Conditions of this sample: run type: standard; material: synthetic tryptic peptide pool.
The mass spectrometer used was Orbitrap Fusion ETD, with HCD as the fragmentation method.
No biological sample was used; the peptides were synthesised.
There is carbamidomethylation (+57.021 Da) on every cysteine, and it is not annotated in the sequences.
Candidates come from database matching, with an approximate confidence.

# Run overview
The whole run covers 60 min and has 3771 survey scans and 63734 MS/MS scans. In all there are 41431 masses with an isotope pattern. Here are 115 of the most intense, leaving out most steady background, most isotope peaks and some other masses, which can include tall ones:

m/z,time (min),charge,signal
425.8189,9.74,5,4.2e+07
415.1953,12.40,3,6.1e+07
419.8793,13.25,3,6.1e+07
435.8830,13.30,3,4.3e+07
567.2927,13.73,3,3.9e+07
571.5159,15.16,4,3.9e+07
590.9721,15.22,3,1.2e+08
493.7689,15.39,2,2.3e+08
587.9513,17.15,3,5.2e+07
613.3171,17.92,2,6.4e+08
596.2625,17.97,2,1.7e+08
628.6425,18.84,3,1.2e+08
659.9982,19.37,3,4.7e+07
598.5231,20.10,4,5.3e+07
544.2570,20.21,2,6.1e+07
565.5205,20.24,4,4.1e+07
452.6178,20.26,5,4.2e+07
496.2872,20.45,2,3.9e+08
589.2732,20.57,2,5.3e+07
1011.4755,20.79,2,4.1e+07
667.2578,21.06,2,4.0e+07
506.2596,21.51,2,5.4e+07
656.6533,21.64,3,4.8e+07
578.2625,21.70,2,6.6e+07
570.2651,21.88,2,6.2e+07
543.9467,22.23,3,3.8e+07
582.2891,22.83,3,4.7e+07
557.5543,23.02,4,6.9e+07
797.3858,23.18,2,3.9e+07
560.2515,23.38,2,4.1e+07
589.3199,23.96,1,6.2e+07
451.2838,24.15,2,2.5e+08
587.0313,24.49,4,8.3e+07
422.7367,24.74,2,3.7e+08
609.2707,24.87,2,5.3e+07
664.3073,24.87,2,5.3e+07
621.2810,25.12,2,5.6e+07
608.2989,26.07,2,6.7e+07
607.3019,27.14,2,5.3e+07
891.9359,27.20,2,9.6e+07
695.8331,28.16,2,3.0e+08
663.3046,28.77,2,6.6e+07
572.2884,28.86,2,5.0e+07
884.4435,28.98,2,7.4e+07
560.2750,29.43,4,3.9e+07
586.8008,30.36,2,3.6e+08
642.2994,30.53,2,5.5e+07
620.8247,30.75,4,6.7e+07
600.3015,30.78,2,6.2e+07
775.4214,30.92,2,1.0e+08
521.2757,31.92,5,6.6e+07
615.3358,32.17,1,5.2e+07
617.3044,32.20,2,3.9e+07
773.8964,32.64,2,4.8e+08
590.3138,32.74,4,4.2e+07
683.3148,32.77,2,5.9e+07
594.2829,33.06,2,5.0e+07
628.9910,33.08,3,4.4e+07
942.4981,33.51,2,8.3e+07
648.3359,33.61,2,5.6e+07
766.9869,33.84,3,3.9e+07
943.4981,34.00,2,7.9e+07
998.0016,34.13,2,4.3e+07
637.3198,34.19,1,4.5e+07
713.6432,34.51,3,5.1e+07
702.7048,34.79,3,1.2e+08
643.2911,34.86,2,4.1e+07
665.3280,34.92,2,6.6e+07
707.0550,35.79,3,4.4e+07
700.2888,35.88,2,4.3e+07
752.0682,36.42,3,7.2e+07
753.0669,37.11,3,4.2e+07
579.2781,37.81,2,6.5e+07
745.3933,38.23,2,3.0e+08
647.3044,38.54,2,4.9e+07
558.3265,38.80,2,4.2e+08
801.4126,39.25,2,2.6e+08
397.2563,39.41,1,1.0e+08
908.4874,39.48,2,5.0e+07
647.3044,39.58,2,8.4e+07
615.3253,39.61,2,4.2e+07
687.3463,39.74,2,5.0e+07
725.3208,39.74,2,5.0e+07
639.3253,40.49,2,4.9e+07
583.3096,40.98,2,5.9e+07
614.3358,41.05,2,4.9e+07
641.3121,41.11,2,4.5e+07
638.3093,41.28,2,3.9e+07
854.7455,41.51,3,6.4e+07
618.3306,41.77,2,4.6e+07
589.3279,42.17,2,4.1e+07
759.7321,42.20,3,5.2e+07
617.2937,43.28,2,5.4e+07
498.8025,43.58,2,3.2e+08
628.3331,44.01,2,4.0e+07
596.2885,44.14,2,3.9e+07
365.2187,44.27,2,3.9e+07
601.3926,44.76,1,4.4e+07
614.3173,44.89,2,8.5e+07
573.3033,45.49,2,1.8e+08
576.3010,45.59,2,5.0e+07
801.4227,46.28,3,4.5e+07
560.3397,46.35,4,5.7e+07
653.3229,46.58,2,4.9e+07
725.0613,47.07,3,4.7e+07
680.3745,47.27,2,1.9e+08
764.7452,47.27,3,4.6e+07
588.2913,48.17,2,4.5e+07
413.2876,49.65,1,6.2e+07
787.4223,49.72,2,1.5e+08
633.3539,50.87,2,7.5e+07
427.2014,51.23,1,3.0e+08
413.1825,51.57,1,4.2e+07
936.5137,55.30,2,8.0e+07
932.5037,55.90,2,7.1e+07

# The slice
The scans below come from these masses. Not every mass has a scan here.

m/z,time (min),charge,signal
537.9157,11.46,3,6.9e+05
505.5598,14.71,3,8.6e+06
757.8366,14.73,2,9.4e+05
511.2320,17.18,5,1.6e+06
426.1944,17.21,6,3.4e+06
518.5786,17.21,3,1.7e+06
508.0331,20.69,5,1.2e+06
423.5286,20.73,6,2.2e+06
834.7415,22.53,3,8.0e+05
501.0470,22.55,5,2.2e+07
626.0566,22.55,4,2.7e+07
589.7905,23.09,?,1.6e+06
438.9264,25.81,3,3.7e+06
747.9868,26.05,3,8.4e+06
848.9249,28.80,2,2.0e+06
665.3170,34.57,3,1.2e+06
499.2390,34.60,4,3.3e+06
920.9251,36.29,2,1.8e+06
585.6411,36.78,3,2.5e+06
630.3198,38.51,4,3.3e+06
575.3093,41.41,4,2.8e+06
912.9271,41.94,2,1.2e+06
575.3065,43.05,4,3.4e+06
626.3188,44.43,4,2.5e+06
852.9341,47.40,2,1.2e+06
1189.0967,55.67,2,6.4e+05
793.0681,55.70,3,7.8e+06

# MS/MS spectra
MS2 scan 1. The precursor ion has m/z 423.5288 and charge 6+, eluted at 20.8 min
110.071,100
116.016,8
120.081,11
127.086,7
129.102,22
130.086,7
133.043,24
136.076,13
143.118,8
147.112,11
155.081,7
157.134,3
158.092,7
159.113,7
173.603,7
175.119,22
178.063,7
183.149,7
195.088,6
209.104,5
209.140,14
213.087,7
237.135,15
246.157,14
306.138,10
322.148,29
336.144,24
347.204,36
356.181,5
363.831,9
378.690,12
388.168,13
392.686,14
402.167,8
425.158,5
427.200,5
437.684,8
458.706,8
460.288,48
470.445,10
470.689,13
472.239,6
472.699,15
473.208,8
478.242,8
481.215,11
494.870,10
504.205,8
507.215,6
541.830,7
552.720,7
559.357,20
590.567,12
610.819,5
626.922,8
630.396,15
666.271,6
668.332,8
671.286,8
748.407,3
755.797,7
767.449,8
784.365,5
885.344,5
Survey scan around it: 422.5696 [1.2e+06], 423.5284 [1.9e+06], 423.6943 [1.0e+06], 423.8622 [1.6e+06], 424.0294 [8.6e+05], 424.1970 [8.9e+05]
Sequence: HVHCHLCCPDGHMQHAVLTAR - 0.99
Peak identities:
y1: 175.12
y2: 246.16
y3: 347.20
y4: 460.29
y5: 559.36
y6: 630.40
y7: 767.45
y11(2+): 610.82
y12(2+): 668.33
y13(3+): 478.24
b2: 237.14
b5: 671.29
b5(2+): 336.14
b6: 784.37
b6(2+): 392.69
b7(2+): 472.70
b8(2+): 552.72
b12(2+): 755.80
b12(3+): 504.21
b14(2+): 885.34
b14(3+): 590.57
y1-NH3: 158.09
b3-H2O: 356.18
a2: 209.14
internal GH: 195.09
internal HA: 209.10
internal PD: 213.09
internal PDGHMQ: 666.27
H immonium: 110.07
C(cam) immonium: 133.04
b7(2+) M+1: 473.21

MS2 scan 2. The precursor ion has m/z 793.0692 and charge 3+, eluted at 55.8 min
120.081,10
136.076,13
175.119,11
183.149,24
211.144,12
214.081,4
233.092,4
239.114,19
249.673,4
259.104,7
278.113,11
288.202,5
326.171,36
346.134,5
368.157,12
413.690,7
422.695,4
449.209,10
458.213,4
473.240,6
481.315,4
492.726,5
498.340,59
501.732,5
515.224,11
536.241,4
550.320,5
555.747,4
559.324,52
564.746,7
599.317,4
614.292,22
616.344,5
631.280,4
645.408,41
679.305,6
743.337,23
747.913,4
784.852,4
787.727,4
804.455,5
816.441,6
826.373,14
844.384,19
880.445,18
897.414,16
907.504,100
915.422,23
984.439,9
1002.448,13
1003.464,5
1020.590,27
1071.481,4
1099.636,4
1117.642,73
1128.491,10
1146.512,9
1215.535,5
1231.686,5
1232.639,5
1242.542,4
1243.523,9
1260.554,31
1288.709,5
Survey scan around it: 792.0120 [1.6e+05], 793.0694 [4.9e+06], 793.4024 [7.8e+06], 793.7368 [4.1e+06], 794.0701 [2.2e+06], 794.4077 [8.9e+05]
Sequence: THEFVETASSGNPLDFFPILR - 0.99
Peak identities:
y1: 175.12
y2: 288.20
y4: 498.34
y4(2+): 249.67
y5: 645.41
y7: 907.50
y8: 1020.59
y9: 1117.64
y9(2+): 559.32
y10: 1231.69
y10(2+): 616.34
y11: 1288.71
b2: 239.11
b3: 368.16
b4: 515.22
b5: 614.29
b6: 743.34
b7: 844.38
b7(2+): 422.70
b8: 915.42
b8(2+): 458.21
b9: 1002.45
b9(2+): 501.73
b11: 1146.51
b12: 1260.55
b13(2+): 679.31
y4-NH3: 481.32
y9-H2O: 1099.64
y9-H2O(2+): 550.32
b7-H2O: 826.37
b7-H2O(2+): 413.69
b8-H2O: 897.41
b8-H2O(2+): 449.21
b9-H2O: 984.44
b9-H2O(2+): 492.73
b10-H2O: 1071.48
b10-H2O(2+): 536.24
b11-H2O: 1128.49
b11-H2O(2+): 564.75
b12-H2O: 1242.54
b12-NH3: 1243.52
b15-NH3(2+): 784.85
internal PL-CO: 183.15
internal PL: 211.14
internal SGN: 259.10
internal PLD: 326.17
internal SSGN: 346.13
internal PLDF: 473.24
F immonium: 120.08
b9 M+1: 1003.46

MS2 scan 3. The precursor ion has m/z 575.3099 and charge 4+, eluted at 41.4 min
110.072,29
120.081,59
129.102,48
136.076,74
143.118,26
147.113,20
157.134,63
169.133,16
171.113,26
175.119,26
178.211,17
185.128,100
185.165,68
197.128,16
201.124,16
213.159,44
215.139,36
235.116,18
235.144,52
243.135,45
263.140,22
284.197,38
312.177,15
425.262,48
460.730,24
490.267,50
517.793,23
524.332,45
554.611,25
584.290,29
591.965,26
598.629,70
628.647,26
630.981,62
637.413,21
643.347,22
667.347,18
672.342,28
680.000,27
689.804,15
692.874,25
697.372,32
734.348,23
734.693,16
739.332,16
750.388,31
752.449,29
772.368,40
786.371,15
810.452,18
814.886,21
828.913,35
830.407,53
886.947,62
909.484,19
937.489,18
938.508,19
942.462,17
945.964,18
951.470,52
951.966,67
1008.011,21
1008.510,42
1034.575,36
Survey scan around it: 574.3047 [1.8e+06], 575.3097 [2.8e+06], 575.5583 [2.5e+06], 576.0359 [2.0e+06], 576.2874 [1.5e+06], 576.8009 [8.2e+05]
Sequence: AVLELICDVHNPGQDLVIHR - 0.90
Peak identities:
y1: 175.12
y2: 312.18
y3: 425.26
y4: 524.33
y5: 637.41
y6: 752.45
y9: 1034.58
y9(2+): 517.79
y11(2+): 643.35
y12(2+): 692.87
y13(2+): 750.39
y14(2+): 830.41
y15(2+): 886.95
y17(2+): 1008.01
y17(3+): 672.34
b2: 171.11
b3: 284.20
a2: 143.12
H immonium: 110.07
y17(2+) M+1: 1008.51

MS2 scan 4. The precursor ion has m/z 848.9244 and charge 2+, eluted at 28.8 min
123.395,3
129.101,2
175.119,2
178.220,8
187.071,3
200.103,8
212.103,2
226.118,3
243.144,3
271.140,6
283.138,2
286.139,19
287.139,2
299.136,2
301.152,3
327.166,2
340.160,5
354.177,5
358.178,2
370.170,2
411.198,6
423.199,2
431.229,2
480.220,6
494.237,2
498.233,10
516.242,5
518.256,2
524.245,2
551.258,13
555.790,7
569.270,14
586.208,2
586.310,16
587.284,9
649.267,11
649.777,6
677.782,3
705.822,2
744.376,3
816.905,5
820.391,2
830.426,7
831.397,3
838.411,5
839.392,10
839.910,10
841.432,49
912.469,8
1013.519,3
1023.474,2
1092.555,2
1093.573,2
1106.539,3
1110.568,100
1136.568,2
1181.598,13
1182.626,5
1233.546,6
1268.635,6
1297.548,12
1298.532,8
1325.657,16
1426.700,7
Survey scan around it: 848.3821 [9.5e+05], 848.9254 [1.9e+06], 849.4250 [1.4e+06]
Sequence: GAAATGSAPTAPGTPWQR - 0.99
Peak identities:
y1: 175.12
y4: 586.31
y6: 744.38
y7: 841.43
y8: 912.47
y9: 1013.52
y10: 1110.57
y10(2+): 555.79
y11: 1181.60
y12: 1268.64
y13: 1325.66
y14: 1426.70
b3: 200.10
b4: 271.14
b7: 516.24
b8: 587.28
y10-H2O: 1092.56
b5-H2O: 354.18
b6-H2O: 411.20
b7-H2O: 498.23
b8-H2O: 569.27
b11-H2O: 838.41
a4: 243.14
p-H2O(2+): 839.91
internal APG: 226.12
internal AATG: 301.15
internal TAPG: 327.17
y10-H2O M+1: 1093.57

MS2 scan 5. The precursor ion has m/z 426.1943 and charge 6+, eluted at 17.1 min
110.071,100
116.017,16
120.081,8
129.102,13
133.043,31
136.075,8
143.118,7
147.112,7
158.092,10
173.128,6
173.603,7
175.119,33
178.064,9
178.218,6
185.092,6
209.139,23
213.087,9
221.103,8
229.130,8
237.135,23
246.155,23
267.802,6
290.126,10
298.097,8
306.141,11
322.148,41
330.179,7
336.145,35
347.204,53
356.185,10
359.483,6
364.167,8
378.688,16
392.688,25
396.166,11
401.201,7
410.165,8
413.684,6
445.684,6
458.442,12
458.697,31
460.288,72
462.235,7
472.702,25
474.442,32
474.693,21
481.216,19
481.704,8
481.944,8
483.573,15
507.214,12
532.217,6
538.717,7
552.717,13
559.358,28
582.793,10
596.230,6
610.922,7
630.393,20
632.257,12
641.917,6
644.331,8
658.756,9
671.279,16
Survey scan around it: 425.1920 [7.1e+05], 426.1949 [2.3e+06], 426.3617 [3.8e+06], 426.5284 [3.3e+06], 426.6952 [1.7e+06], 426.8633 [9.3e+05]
Relative to scan 1, this peptide measures about 15.99 Da heavier. Shared peaks include that scan's b7(2+), b8(2+), y1, y2, y3, y4, y5 and y6. Shifted by that mass, divided by the ion's charge: scan 1's y13(3+) to 483.57.
Sequence: HVHCHLCCPDGHM(ox)QHAVLTAR - 0.99
Peak identities:
y1: 175.12
y2: 246.16
y3: 347.20
y4: 460.29
y5: 559.36
y6: 630.39
y13(3+): 483.57
b2: 237.14
b5: 671.28
b5(2+): 336.15
b6(2+): 392.69
b7(2+): 472.70
b8(2+): 552.72
b10(2+): 658.76
y1-NH3: 158.09
y2-NH3: 229.13
y3-NH3: 330.18
b3-H2O: 356.19
a2: 209.14
internal PD-CO: 185.09
internal PD: 213.09
internal HC: 298.10
H immonium: 110.07
C(cam) immonium: 133.04

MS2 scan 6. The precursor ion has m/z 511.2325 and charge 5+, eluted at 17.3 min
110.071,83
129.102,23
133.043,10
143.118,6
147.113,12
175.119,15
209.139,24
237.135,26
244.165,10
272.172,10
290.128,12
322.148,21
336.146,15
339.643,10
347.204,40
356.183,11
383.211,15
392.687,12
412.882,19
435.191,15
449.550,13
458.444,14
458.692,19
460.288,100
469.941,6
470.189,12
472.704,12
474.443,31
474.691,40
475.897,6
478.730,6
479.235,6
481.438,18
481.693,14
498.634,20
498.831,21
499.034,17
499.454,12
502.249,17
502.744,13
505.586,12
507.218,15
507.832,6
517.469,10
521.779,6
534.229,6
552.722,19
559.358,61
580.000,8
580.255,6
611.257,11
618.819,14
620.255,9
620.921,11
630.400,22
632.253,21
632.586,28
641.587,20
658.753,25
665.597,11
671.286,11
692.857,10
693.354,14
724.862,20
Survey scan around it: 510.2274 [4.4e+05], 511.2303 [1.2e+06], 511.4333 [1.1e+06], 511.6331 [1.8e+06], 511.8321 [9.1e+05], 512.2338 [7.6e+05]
Same neutral mass as scan 5, at another charge and at about the same time. Recurring here: scan 5's b7(2+), b8(2+), b10(2+), y1, y3, y4, y5 and y6.
Sequence: HVHCHLCCPDGHM(ox)QHAVLTAR - 0.99
Peak identities:
y1: 175.12
y3: 347.20
y4: 460.29
y5: 559.36
y6: 630.40
y9(2+): 521.78
y11(2+): 618.82
y11(3+): 412.88
y13(2+): 724.86
b2: 237.14
b4: 534.23
b5: 671.29
b5(2+): 336.15
b6(2+): 392.69
b7(2+): 472.70
b8(2+): 552.72
b10(2+): 658.75
b15(3+): 641.59
y13-CH4SO(2+): 692.86
b3-H2O: 356.18
a2: 209.14
p-NH3(5+): 507.83
internal GHM(ox)Q: 470.19
H immonium: 110.07
C(cam) immonium: 133.04
y13-CH4SO(2+) M+1: 693.35

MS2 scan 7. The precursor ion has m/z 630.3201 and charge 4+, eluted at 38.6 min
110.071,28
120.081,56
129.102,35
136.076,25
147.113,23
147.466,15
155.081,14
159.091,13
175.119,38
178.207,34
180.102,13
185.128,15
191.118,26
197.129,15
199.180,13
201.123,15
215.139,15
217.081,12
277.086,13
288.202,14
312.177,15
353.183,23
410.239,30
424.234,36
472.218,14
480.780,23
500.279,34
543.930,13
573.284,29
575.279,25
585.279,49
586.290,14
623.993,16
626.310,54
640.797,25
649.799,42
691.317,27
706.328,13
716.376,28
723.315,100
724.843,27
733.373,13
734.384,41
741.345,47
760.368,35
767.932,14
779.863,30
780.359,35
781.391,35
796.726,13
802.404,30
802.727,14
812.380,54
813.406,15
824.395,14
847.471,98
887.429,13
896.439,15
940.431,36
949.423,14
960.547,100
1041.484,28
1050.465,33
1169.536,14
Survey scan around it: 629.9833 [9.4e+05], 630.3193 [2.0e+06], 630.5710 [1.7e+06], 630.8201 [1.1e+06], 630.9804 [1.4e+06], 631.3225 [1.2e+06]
Sequence: IPLDHGTLLIM(ox)EGATQADWQHR - 0.99
Peak identities:
y1: 175.12
y2: 312.18
y4: 626.31
y5: 741.35
y6: 812.38
y7: 940.43
y8: 1041.48
y10: 1169.54
y10(2+): 585.28
y11(2+): 649.80
y12(2+): 723.32
y13(2+): 779.86
y21(3+): 802.40
b7: 734.38
b8: 847.47
b8(2+): 424.23
b9: 960.55
b9(2+): 480.78
y11-H2O(2+): 640.80
y12-CH4SO(2+): 691.32
b7-H2O: 716.38
internal TL-H2O: 197.13
internal TL: 215.14
internal M(ox)E: 277.09
H immonium: 110.07
W immonium: 159.09
y13(2+) M+1: 780.36
y21(3+) M+1: 802.73

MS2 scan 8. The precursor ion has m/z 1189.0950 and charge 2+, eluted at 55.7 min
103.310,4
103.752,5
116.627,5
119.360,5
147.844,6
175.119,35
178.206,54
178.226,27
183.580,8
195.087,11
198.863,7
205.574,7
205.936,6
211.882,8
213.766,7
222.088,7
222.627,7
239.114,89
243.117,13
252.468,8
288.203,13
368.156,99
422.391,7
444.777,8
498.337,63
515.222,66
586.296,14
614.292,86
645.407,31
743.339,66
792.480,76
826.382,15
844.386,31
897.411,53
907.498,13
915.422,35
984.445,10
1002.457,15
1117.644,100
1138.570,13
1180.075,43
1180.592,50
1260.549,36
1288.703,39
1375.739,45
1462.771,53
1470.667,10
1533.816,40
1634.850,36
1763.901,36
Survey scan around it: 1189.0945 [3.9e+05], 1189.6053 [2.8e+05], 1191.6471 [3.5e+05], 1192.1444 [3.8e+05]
Same neutral mass as scan 2, at another charge and at about the same time. The peaks in common include scan 2's b12, y1, y2, y4, y5, y7, y9 and y11.
Sequence: THEFVETASSGNPLDFFPILR - 0.99
Peak identities:
y1: 175.12
y2: 288.20
y4: 498.34
y5: 645.41
y6: 792.48
y7: 907.50
y9: 1117.64
y11: 1288.70
y12: 1375.74
y13: 1462.77
y14: 1533.82
y15: 1634.85
y16: 1763.90
y20(2+): 1138.57
b2: 239.11
b3: 368.16
b4: 515.22
b5: 614.29
b6: 743.34
b7: 844.39
b8: 915.42
b9: 1002.46
b12: 1260.55
b14: 1470.67
b7-H2O: 826.38
b8-H2O: 897.41
b9-H2O: 984.45
a5: 586.30
p-H2O(2+): 1180.08
p-NH3(2+): 1180.59

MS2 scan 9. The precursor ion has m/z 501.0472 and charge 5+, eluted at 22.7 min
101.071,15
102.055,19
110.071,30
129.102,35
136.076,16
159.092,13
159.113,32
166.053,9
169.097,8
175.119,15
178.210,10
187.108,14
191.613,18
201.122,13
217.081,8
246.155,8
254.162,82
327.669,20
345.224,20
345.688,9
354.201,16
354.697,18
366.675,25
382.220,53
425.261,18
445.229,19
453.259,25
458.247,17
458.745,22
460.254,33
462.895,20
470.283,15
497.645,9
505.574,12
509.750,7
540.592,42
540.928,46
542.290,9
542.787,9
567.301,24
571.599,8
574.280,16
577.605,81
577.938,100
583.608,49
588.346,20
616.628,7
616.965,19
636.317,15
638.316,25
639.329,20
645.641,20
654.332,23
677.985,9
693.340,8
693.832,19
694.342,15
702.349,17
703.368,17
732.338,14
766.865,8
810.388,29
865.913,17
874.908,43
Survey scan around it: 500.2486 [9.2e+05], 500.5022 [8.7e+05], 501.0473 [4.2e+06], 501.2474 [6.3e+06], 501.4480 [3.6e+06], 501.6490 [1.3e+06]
Sequence: RPQANSVESEQKEEWDKDVAR - 0.99
Peak identities:
y1: 175.12
y2: 246.16
y3: 345.22
y4: 460.25
y5: 588.35
y6: 703.37
y7(2+): 445.23
y8(2+): 509.75
y9(2+): 574.28
y10(2+): 638.32
y11(2+): 702.35
y12(2+): 766.87
y13(2+): 810.39
y13(3+): 540.59
y14(2+): 874.91
y14(3+): 583.61
y15(3+): 616.63
y16(3+): 645.64
b2: 254.16
b3: 382.22
b3(2+): 191.61
b4: 453.26
b5: 567.30
b6: 654.33
b6(2+): 327.67
y11-H2O(2+): 693.34
y11-NH3(2+): 693.83
y14-H2O(2+): 865.91
b6-H2O: 636.32
a4: 425.26
p-NH3(5+): 497.65
internal SV-CO: 159.11
internal SV-H2O: 169.10
internal SV: 187.11
internal ES: 217.08
Q immonium: 101.07
E immonium: 102.06
W immonium: 159.09
y13(3+) M+1: 540.93
y11-NH3(2+) M+1: 694.34

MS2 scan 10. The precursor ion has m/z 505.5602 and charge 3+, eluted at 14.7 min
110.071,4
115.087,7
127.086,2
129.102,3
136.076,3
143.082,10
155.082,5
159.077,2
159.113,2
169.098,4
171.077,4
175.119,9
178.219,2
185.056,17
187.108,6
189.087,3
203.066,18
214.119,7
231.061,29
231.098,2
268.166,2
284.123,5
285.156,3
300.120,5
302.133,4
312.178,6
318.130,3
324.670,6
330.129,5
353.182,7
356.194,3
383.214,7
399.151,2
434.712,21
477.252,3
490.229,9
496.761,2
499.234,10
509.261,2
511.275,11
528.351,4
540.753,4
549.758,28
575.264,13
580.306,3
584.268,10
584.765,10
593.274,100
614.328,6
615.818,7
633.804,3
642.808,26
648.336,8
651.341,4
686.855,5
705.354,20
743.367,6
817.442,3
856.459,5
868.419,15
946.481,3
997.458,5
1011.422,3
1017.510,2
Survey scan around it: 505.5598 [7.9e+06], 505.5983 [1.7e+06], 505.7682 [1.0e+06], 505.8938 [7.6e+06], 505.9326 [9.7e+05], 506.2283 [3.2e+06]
Sequence: DDVSTEYGHQAHR - 0.98
Peak identities:
y1: 175.12
y2: 312.18
y3: 383.21
y4: 511.28
y5: 648.34
y5(2+): 324.67
y6: 705.35
y6(2+): 353.18
y7: 868.42
y7(2+): 434.71
y8: 997.46
y8(2+): 499.23
y9(2+): 549.76
y10(2+): 593.27
y11(2+): 642.81
b2: 231.06
b3: 330.13
y8-H2O(2+): 490.23
y9-H2O(2+): 540.75
y10-H2O(2+): 584.27
y10-NH3(2+): 584.77
y11-H2O(2+): 633.80
b4-H2O: 399.15
a2: 203.07
a3: 302.13
internal VS-CO: 159.11
internal VS-H2O: 169.10
internal ST-H2O: 171.08
internal VS: 187.11
internal ST: 189.09
internal TE: 231.10
internal STE-H2O: 300.12
internal STE: 318.13
H immonium: 110.07
Y immonium: 136.08

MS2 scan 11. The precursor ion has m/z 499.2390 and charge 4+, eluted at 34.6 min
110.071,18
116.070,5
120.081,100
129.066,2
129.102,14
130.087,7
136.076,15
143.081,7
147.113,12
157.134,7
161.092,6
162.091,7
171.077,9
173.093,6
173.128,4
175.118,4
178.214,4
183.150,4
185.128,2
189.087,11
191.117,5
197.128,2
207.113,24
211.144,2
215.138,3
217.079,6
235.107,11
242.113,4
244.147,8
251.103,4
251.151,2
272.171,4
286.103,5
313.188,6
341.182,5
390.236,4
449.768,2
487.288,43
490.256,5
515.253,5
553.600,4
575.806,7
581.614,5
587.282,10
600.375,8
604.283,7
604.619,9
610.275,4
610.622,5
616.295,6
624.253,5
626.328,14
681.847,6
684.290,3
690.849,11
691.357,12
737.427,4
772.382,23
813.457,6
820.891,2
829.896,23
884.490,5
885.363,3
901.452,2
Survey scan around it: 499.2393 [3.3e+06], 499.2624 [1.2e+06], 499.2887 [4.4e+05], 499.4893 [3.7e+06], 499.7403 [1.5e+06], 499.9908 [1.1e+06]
Sequence: FSTDYETHEFHLPSGVK - 0.99
Peak identities:
y1: 147.11
y4: 390.24
y5: 487.29
y5(2+): 244.15
y6: 600.38
y7: 737.43
y8: 884.49
y10(2+): 575.81
y11(2+): 626.33
y12(2+): 690.85
y13(2+): 772.38
y13(3+): 515.25
y14(2+): 829.90
y14(3+): 553.60
y15(3+): 587.28
y16(3+): 616.30
b2: 235.11
y1-H2O: 129.10
y1-NH3: 130.09
y12-H2O(2+): 681.85
y14-H2O(2+): 820.89
a2: 207.11
internal ST-CO: 161.09
internal ST-H2O: 171.08
internal LP-CO: 183.15
internal ST: 189.09
internal LP: 211.14
internal TD: 217.08
internal PSG: 242.11
internal HL: 251.15
internal PSGV: 341.18
H immonium: 110.07
F immonium: 120.08
Y immonium: 136.08
y12(2+) M+1: 691.36

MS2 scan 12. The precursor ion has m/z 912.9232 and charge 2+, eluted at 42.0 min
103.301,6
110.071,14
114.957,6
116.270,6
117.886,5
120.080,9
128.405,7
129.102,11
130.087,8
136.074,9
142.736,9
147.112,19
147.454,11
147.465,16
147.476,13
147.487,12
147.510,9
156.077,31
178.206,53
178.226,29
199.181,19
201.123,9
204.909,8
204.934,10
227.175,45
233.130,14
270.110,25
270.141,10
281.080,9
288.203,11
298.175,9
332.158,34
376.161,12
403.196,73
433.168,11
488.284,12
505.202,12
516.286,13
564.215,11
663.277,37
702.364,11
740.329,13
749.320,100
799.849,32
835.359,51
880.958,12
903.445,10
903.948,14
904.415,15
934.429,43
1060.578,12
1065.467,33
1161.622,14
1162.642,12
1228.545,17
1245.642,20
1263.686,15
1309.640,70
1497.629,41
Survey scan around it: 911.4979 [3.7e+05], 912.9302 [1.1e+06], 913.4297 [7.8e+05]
Sequence: LLTPGDYMVTASAEGYH - 0.90
Peak identities:
y1: 156.08
y3: 376.16
y4: 505.20
y6: 663.28
y8: 835.36
y9: 934.43
y10: 1065.47
y14: 1497.63
y14(2+): 749.32
y15(2+): 799.85
b2: 227.18
a2: 199.18
p-NH3(2+): 904.42
internal VT: 201.12
internal PGD: 270.11
internal MVTA: 403.20
internal PGDY: 433.17
internal PGDYM: 564.22
H immonium: 110.07
Y immonium: 136.07

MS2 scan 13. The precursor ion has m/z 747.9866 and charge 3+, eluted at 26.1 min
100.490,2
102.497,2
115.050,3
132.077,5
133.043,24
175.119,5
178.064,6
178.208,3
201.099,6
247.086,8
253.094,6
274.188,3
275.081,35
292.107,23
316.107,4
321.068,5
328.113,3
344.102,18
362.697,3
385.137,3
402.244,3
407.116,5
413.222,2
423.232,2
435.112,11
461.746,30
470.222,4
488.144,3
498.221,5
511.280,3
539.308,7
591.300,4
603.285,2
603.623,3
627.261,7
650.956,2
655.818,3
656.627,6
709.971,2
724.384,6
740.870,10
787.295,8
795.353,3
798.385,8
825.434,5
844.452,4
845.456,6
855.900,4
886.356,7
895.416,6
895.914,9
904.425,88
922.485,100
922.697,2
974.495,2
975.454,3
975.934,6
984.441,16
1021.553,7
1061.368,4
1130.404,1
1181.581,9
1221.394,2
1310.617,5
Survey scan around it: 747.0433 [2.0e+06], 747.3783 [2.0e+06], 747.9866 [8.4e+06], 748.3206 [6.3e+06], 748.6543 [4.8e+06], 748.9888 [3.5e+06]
Sequence: GGCCPDDGLECVPTGQHQVR - 0.99
Peak identities:
y1: 175.12
y2: 274.19
y3: 402.24
y4: 539.31
y6: 724.38
y6(2+): 362.70
y7: 825.43
y7(2+): 413.22
y8: 922.49
y8(2+): 461.75
y9: 1021.55
y9(2+): 511.28
y10: 1181.58
y10(2+): 591.30
y11: 1310.62
y11(2+): 655.82
y13(2+): 740.87
y14(2+): 798.39
y15(2+): 855.90
y16(2+): 904.43
y17(2+): 984.44
y17(3+): 656.63
y18(3+): 709.97
b2: 115.05
b3: 275.08
b4: 435.11
b10: 1061.37
b11: 1221.39
y16-H2O(2+): 895.42
y16-NH3(2+): 895.91
y17-NH3(2+): 975.93
a3: 247.09
a4: 407.12
internal CC: 321.07
internal PDD: 328.11
internal PDDG: 385.14
internal CPDD: 488.14
internal PDDGL: 498.22
internal PDDGLE: 627.26
C(cam) immonium: 133.04

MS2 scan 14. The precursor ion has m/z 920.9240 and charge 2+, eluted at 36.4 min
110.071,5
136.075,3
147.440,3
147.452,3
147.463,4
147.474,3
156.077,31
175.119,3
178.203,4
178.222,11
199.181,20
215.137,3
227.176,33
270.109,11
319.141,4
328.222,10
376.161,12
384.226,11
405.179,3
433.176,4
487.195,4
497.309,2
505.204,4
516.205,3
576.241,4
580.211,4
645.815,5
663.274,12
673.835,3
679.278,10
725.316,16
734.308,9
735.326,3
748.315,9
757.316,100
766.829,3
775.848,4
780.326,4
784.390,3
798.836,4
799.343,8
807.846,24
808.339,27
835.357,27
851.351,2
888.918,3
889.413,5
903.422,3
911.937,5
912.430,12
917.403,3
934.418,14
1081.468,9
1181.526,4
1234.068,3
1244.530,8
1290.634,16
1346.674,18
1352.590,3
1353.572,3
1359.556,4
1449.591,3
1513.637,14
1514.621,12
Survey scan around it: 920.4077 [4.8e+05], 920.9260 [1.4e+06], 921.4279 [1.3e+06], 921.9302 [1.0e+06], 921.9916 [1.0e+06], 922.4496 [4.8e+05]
Relative to scan 12, this peptide measures about 16.00 Da heavier. Recurring here: that scan's b2, y1, y3, y4, y6, y8 and y9. Shifted by that mass, divided by the ion's charge: scan 12's y10 to 1081.47, y14 to 1513.64, y14(2+) to 757.32, y15(2+) to 807.85.
Sequence: LLTPGDYM(ox)VTASAEGYH - 0.99
Peak identities:
y1: 156.08
y2: 319.14
y3: 376.16
y4: 505.20
y5: 576.24
y6: 663.27
y7: 734.31
y8: 835.36
y9: 934.42
y10: 1081.47
y11: 1244.53
y12: 1359.56
y14: 1513.64
y14(2+): 757.32
y15(2+): 807.85
b2: 227.18
b3: 328.22
y4-H2O: 487.20
y13-CH4SO: 1352.59
y14-CH4SO(2+): 725.32
y14-H2O(2+): 748.32
y15-CH4SO(2+): 775.85
y15-H2O(2+): 798.84
b8-H2O: 889.41
a2: 199.18
p-CH4SO(2+): 888.92
internal LT: 215.14
internal PGD: 270.11
internal PGDY: 433.18
internal PGDYM(ox): 580.21
internal PGDYM(ox)V: 679.28
H immonium: 110.07
Y immonium: 136.08
y15(2+) M+1: 808.34
y13-CH4SO M+1: 1353.57
y14 M+1: 1514.62

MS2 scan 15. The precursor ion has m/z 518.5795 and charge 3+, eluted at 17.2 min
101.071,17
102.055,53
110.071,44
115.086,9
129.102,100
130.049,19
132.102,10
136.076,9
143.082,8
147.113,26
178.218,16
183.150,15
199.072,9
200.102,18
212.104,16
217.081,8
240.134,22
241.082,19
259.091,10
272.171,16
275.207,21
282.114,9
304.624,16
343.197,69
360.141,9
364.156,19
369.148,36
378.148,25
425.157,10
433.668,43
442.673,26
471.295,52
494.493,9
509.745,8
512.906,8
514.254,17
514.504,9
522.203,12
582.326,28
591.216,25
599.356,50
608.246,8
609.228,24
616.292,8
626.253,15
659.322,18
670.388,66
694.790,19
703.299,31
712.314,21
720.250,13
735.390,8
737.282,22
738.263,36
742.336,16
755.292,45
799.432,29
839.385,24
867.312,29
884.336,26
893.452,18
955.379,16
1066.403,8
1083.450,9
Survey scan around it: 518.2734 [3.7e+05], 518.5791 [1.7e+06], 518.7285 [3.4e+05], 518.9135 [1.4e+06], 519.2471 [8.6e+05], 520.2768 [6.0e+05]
Sequence: QEHSGSEEAQKPNL - 0.99
Peak identities:
y1: 132.10
y3: 343.20
y4: 471.30
y5: 599.36
y6: 670.39
y7: 799.43
b6: 626.25
b7: 755.29
b7(2+): 378.15
b8: 884.34
b8(2+): 442.67
b9: 955.38
b10: 1083.45
y5-NH3: 582.33
b2-NH3: 241.08
b5-NH3: 522.20
b6-H2O: 608.25
b6-NH3: 609.23
b6-H2O(2+): 304.62
b7-H2O: 737.28
b7-NH3: 738.26
b7-H2O(2+): 369.15
b8-NH3: 867.31
b8-H2O(2+): 433.67
b10-NH3: 1066.40
b13-NH3(2+): 703.30
a1: 101.07
p-NH3(3+): 512.91
internal SE-H2O: 199.07
internal AQ: 200.10
internal PN: 212.10
internal SE: 217.08
internal EE: 259.09
internal HSG: 282.11
E immonium: 102.06
H immonium: 110.07

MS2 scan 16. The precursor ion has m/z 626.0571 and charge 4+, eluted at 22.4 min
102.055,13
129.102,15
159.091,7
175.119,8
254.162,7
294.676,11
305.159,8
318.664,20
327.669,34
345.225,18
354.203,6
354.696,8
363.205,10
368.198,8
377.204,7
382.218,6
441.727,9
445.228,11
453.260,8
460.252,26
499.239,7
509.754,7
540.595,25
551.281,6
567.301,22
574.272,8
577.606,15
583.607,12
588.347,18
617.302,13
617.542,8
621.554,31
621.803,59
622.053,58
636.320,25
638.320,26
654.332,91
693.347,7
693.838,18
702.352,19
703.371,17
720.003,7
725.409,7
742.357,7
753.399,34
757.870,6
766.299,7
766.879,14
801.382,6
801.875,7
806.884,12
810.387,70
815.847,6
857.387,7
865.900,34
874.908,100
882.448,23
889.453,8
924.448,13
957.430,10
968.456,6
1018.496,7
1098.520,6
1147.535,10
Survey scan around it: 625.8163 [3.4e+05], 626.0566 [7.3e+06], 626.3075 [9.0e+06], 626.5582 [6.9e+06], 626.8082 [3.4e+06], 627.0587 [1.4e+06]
The same neutral mass as scan 9, in a different charge state and at about the same time. Shared peaks include scan 9's y9(2+), y10(2+), y11(2+), y12(2+), y13(2+), y13(3+), y14(2+) and y14(3+).
Sequence: RPQANSVESEQKEEWDKDVAR - 0.99
Peak identities:
y1: 175.12
y3: 345.23
y4: 460.25
y5: 588.35
y5(2+): 294.68
y6: 703.37
y7: 889.45
y7(2+): 445.23
y8: 1018.50
y8(2+): 509.75
y9: 1147.54
y9(2+): 574.27
y10(2+): 638.32
y11(2+): 702.35
y12(2+): 766.88
y13(2+): 810.39
y13(3+): 540.60
y14(2+): 874.91
y14(3+): 583.61
y15(2+): 924.45
b2: 254.16
b3: 382.22
b4: 453.26
b5: 567.30
b6: 654.33
b6(2+): 327.67
b7: 753.40
b7(2+): 377.20
b8: 882.45
b8(2+): 441.73
b10: 1098.52
b13(2+): 742.36
b14(2+): 806.88
b16(2+): 957.43
y11-H2O(2+): 693.35
y11-NH3(2+): 693.84
y12-H2O(2+): 757.87
y13-H2O(2+): 801.38
y13-NH3(2+): 801.88
y14-H2O(2+): 865.90
b6-H2O: 636.32
b6-H2O(2+): 318.66
b7-H2O(2+): 368.20
a7: 725.41
p-H2O(4+): 621.55
p-NH3(4+): 621.80
E immonium: 102.06
W immonium: 159.09
p-NH3(4+) M+1: 622.05

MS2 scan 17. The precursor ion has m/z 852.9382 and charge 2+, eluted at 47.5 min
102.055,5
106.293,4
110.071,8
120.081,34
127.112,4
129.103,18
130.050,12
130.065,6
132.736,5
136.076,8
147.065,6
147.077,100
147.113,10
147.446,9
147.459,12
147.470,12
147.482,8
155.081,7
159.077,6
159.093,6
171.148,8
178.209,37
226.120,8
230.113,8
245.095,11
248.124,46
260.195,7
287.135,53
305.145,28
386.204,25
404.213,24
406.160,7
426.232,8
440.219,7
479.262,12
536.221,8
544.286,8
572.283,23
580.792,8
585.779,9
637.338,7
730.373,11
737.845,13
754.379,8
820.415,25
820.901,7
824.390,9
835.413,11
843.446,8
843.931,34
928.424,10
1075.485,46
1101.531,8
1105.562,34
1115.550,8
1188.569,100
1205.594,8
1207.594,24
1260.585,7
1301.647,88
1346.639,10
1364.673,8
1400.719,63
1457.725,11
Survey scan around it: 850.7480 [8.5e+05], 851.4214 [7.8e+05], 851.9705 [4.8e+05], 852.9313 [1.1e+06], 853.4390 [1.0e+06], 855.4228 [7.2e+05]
Sequence: SISFHPSGDFILVGTQ - 0.99
Peak identities:
y1: 147.08
y2: 248.12
y3: 305.15
y4: 404.21
b5: 572.28
b9: 928.42
b10: 1075.49
b11: 1188.57
b12: 1301.65
b13: 1400.72
y1-NH3: 130.05
y2-H2O: 230.11
y3-H2O: 287.14
y4-H2O: 386.20
b11-H2O(2+): 585.78
a5: 544.29
p-H2O(2+): 843.93
internal GT: 159.08
H immonium: 110.07
F immonium: 120.08

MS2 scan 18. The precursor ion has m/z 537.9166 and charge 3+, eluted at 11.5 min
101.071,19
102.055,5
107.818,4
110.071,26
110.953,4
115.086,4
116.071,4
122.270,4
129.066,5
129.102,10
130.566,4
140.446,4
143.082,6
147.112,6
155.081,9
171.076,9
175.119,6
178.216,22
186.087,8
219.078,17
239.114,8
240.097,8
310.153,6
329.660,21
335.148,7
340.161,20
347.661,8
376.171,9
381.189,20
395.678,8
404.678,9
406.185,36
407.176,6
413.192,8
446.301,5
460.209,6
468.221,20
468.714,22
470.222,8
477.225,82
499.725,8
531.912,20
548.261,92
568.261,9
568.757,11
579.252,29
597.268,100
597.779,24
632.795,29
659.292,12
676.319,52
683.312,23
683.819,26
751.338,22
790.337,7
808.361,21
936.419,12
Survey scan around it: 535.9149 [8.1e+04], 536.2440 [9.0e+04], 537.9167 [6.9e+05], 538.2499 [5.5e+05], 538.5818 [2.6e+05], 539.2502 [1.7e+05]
Sequence: TAHASEPGGQQAAACR - 0.99
Peak identities:
y1: 175.12
y2: 335.15
y3: 406.19
y4: 477.23
y4(2+): 239.11
y5: 548.26
y6: 676.32
b3: 310.15
b4: 381.19
b5: 468.22
b6: 597.27
b7(2+): 347.66
b8: 751.34
b8(2+): 376.17
b9: 808.36
b9(2+): 404.68
b10: 936.42
b10(2+): 468.71
b12(2+): 568.26
y6-NH3: 659.29
y10-NH3(2+): 499.73
b2-H2O: 155.08
b6-H2O: 579.25
b9-H2O(2+): 395.68
p-H2O(3+): 531.91
internal AA-CO: 115.09
internal AA: 143.08
internal GQ: 186.09
internal PGGQ: 340.16
Q immonium: 101.07
E immonium: 102.06
H immonium: 110.07
b12(2+) M+1: 568.76

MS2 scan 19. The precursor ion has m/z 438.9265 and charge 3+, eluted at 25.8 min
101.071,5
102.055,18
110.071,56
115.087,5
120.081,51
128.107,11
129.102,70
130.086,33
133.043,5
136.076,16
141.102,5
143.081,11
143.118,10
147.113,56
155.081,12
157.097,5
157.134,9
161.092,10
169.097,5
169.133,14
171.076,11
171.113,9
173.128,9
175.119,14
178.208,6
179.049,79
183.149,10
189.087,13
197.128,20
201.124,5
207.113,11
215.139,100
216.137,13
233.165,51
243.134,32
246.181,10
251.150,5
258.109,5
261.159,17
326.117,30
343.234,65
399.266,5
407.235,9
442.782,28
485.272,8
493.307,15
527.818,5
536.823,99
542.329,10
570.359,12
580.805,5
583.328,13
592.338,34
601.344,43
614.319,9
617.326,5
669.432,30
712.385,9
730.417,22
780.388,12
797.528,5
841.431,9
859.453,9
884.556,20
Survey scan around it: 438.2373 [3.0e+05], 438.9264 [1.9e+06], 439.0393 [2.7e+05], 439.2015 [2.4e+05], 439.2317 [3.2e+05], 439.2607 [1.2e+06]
Sequence: LESTSKVNIPVK - 0.99
Peak identities:
y1: 147.11
y2: 246.18
y3: 343.23
y5: 570.36
y6: 669.43
y7: 797.53
y7(2+): 399.27
y8: 884.56
y8(2+): 442.78
y9(2+): 493.31
y10(2+): 536.82
y11(2+): 601.34
b2: 243.13
b8: 859.45
y1-H2O: 129.10
y1-NH3: 130.09
y10-H2O(2+): 527.82
y11-H2O(2+): 592.34
a2: 215.14
internal ST-CO: 161.09
internal PV-CO: 169.13
internal ST-H2O: 171.08
internal ST: 189.09
internal PV: 197.13
internal SK: 216.14
E immonium: 102.06

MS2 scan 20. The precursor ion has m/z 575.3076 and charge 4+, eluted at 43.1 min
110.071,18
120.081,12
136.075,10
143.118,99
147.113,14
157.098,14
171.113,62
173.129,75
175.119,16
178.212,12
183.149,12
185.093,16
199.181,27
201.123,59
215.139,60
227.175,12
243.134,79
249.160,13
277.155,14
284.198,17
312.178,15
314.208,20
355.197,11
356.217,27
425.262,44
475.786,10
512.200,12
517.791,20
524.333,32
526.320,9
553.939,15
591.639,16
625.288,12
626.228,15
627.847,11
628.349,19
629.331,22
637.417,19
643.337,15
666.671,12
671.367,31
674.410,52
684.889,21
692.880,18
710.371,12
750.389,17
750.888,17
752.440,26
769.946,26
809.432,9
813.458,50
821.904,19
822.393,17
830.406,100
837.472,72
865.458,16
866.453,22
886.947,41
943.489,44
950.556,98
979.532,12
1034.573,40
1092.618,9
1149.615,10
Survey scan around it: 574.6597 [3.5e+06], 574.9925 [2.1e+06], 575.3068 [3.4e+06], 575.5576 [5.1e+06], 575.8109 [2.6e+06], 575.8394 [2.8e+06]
Same precursor as scan 3, but 2 min later. Shared peaks include scan 3's y6, y9, y9(2+), y11(2+), y12(2+), y13(2+), y14(2+) and y15(2+).
Sequence: AVLELICDVHNPGQDLVIHR - 0.99
Peak identities:
y1: 175.12
y2: 312.18
y3: 425.26
y4: 524.33
y5: 637.42
y6: 752.44
y9: 1034.57
y9(2+): 517.79
y11(2+): 643.34
y12(2+): 692.88
y13(2+): 750.39
y14(2+): 830.41
y14(3+): 553.94
y15(2+): 886.95
y15(3+): 591.64
y16(2+): 943.49
y16(3+): 629.33
b2: 171.11
b3: 284.20
b5: 526.32
b15-H2O(2+): 822.39
a2: 143.12
p(2+): 1149.62
internal LI-CO: 199.18
internal LE-CO: 215.14
internal LI: 227.18
internal LE: 243.13
internal LEL: 356.22
internal CDVH: 512.20
H immonium: 110.07
y13(2+) M+1: 750.89

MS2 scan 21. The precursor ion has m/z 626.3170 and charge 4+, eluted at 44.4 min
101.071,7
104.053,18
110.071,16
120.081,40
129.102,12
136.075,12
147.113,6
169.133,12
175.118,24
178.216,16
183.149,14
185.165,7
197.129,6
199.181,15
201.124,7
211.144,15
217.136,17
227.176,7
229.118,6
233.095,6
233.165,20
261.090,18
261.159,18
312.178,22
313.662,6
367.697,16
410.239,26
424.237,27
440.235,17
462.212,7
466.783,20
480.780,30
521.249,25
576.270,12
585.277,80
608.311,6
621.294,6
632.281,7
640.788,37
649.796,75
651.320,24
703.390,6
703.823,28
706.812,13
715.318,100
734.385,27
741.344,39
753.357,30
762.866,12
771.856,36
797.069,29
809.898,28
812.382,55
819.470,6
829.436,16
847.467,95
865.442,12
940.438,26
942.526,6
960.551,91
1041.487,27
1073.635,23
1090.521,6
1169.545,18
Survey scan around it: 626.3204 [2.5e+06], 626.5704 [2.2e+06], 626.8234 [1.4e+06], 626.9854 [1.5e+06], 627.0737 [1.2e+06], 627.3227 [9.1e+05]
Against scan 7, the neutral mass is about 16.01 Da lighter. The peaks in common include scan 7's y2, y5, y6, y7, y8, y10, y10(2+) and y11(2+). Moved by the same mass, divided by the ion's charge: that scan's y12(2+) to 715.32, y13(2+) to 771.86, y21(3+) to 797.07.
Sequence: IPLDHGTLLIMEGATQADWQHR - 0.90
Peak identities:
y1: 175.12
y2: 312.18
y3: 440.24
y4(2+): 313.66
y5: 741.34
y6: 812.38
y7: 940.44
y8: 1041.49
y8(2+): 521.25
y10: 1169.55
y10(2+): 585.28
y11(2+): 649.80
y12(2+): 715.32
y13(2+): 771.86
y21(3+): 797.07
b2: 211.14
b7: 734.39
b7(2+): 367.70
b8: 847.47
b8(2+): 424.24
b9: 960.55
b9(2+): 480.78
b10: 1073.64
y4-H2O: 608.31
y7-NH3(2+): 462.21
y10-H2O(2+): 576.27
y11-H2O(2+): 640.79
a2: 183.15
a8: 819.47
internal LL-CO: 199.18
internal LD-CO: 201.12
internal LL: 227.18
internal LD: 229.12
internal ME-CO: 233.10
internal ME: 261.09
internal PLDHGT: 621.29
Q immonium: 101.07
M immonium: 104.05
H immonium: 110.07

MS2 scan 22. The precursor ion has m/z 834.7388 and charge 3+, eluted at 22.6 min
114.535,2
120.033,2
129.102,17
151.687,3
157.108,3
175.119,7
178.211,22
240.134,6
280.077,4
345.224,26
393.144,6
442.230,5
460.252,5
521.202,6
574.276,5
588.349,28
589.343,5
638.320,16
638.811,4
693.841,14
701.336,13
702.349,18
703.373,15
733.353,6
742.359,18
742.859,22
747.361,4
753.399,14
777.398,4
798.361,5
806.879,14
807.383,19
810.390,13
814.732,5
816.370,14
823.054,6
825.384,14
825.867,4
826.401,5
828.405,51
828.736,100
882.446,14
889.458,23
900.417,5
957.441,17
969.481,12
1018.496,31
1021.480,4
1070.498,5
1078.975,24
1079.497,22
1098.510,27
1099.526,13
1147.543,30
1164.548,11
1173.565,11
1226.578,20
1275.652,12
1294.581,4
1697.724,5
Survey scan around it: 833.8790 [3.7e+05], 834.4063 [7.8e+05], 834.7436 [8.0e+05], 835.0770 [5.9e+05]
Sequence: RPQANSVESEQKEEWDKDVAR isolated at M+1 - 0.90
Peak identities:
y1: 175.12
y3: 345.22
y4: 460.25
y5: 588.35
y6: 703.37
y7: 889.46
y8: 1018.50
y9: 1147.54
y9(2+): 574.28
y10: 1275.65
y10(2+): 638.32
y11(2+): 702.35
y13(2+): 810.39
b7: 753.40
b8: 882.45
b9: 969.48
b10: 1098.51
b11: 1226.58
b13(2+): 742.36
b14(2+): 806.88
b16(2+): 957.44
b17(2+): 1021.48
y1-H2O: 157.11
y11-NH3(2+): 693.84
y20-NH3(2+): 1164.55
b13-H2O(2+): 733.35
b14-NH3(2+): 798.36
b18-NH3(2+): 1070.50
p-H2O(3+): 828.41
p-NH3(3+): 828.74
y5 M+1: 589.34
y10(2+) M+1: 638.81
b13(2+) M+1: 742.86
b14(2+) M+1: 807.38
b10 M+1: 1099.53

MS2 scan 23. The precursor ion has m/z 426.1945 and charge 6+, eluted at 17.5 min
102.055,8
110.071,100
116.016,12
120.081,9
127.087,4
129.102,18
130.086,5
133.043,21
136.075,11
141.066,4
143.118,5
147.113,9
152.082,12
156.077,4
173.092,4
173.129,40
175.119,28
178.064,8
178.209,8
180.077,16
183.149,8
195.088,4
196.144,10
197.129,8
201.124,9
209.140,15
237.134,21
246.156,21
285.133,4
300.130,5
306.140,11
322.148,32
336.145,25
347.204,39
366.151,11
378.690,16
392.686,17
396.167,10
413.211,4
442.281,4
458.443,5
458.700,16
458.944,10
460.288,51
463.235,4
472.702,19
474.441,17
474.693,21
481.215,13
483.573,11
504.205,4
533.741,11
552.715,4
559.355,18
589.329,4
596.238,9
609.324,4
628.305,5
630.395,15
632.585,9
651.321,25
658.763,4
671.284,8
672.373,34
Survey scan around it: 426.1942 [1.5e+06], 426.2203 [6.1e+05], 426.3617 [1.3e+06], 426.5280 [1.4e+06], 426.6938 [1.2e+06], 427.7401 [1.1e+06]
The same precursor as scan 5 and at about the same time. The peaks in common include scan 5's b10(2+), y1, y2, y3, y4, y5, y6 and y13(3+).
Sequence: HVHCHLCCPDGHM(ox)QHAVLTAR - 0.99
Peak identities:
y1: 175.12
y2: 246.16
y3: 347.20
y4: 460.29
y5: 559.36
y6: 630.40
y13(3+): 483.57
b2: 237.13
b5: 671.28
b5(2+): 336.15
b6(2+): 392.69
b7(2+): 472.70
b8(2+): 552.72
b10(2+): 658.76
b12(3+): 504.21
y4-H2O: 442.28
a2: 209.14
internal TA: 173.09
internal GH: 195.09
H immonium: 110.07
C(cam) immonium: 133.04

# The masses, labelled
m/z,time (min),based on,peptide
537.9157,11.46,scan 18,TAHASEPGGQQAAACR
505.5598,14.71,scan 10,DDVSTEYGHQAHR
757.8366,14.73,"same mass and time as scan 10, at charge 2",DDVSTEYGHQAHR
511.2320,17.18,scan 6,HVHCHLCCPDGHM(ox)QHAVLTAR
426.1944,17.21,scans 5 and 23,HVHCHLCCPDGHM(ox)QHAVLTAR
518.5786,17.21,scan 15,QEHSGSEEAQKPNL
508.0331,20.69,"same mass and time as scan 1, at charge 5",HVHCHLCCPDGHMQHAVLTAR
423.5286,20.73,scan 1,HVHCHLCCPDGHMQHAVLTAR
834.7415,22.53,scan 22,RPQANSVESEQKEEWDKDVAR isolated at M+1
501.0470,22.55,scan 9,RPQANSVESEQKEEWDKDVAR
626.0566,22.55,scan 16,RPQANSVESEQKEEWDKDVAR
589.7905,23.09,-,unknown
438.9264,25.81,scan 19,LESTSKVNIPVK
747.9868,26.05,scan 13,GGCCPDDGLECVPTGQHQVR
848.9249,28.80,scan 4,GAAATGSAPTAPGTPWQR
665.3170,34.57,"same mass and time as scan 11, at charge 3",FSTDYETHEFHLPSGVK
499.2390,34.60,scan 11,FSTDYETHEFHLPSGVK
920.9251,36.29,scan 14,LLTPGDYM(ox)VTASAEGYH
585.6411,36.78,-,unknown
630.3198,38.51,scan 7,IPLDHGTLLIM(ox)EGATQADWQHR
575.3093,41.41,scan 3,AVLELICDVHNPGQDLVIHR
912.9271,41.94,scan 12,LLTPGDYMVTASAEGYH
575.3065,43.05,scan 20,AVLELICDVHNPGQDLVIHR
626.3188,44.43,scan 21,IPLDHGTLLIMEGATQADWQHR
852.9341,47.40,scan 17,SISFHPSGDFILVGTQ
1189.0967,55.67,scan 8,THEFVETASSGNPLDFFPILR
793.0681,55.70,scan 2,THEFVETASSGNPLDFFPILR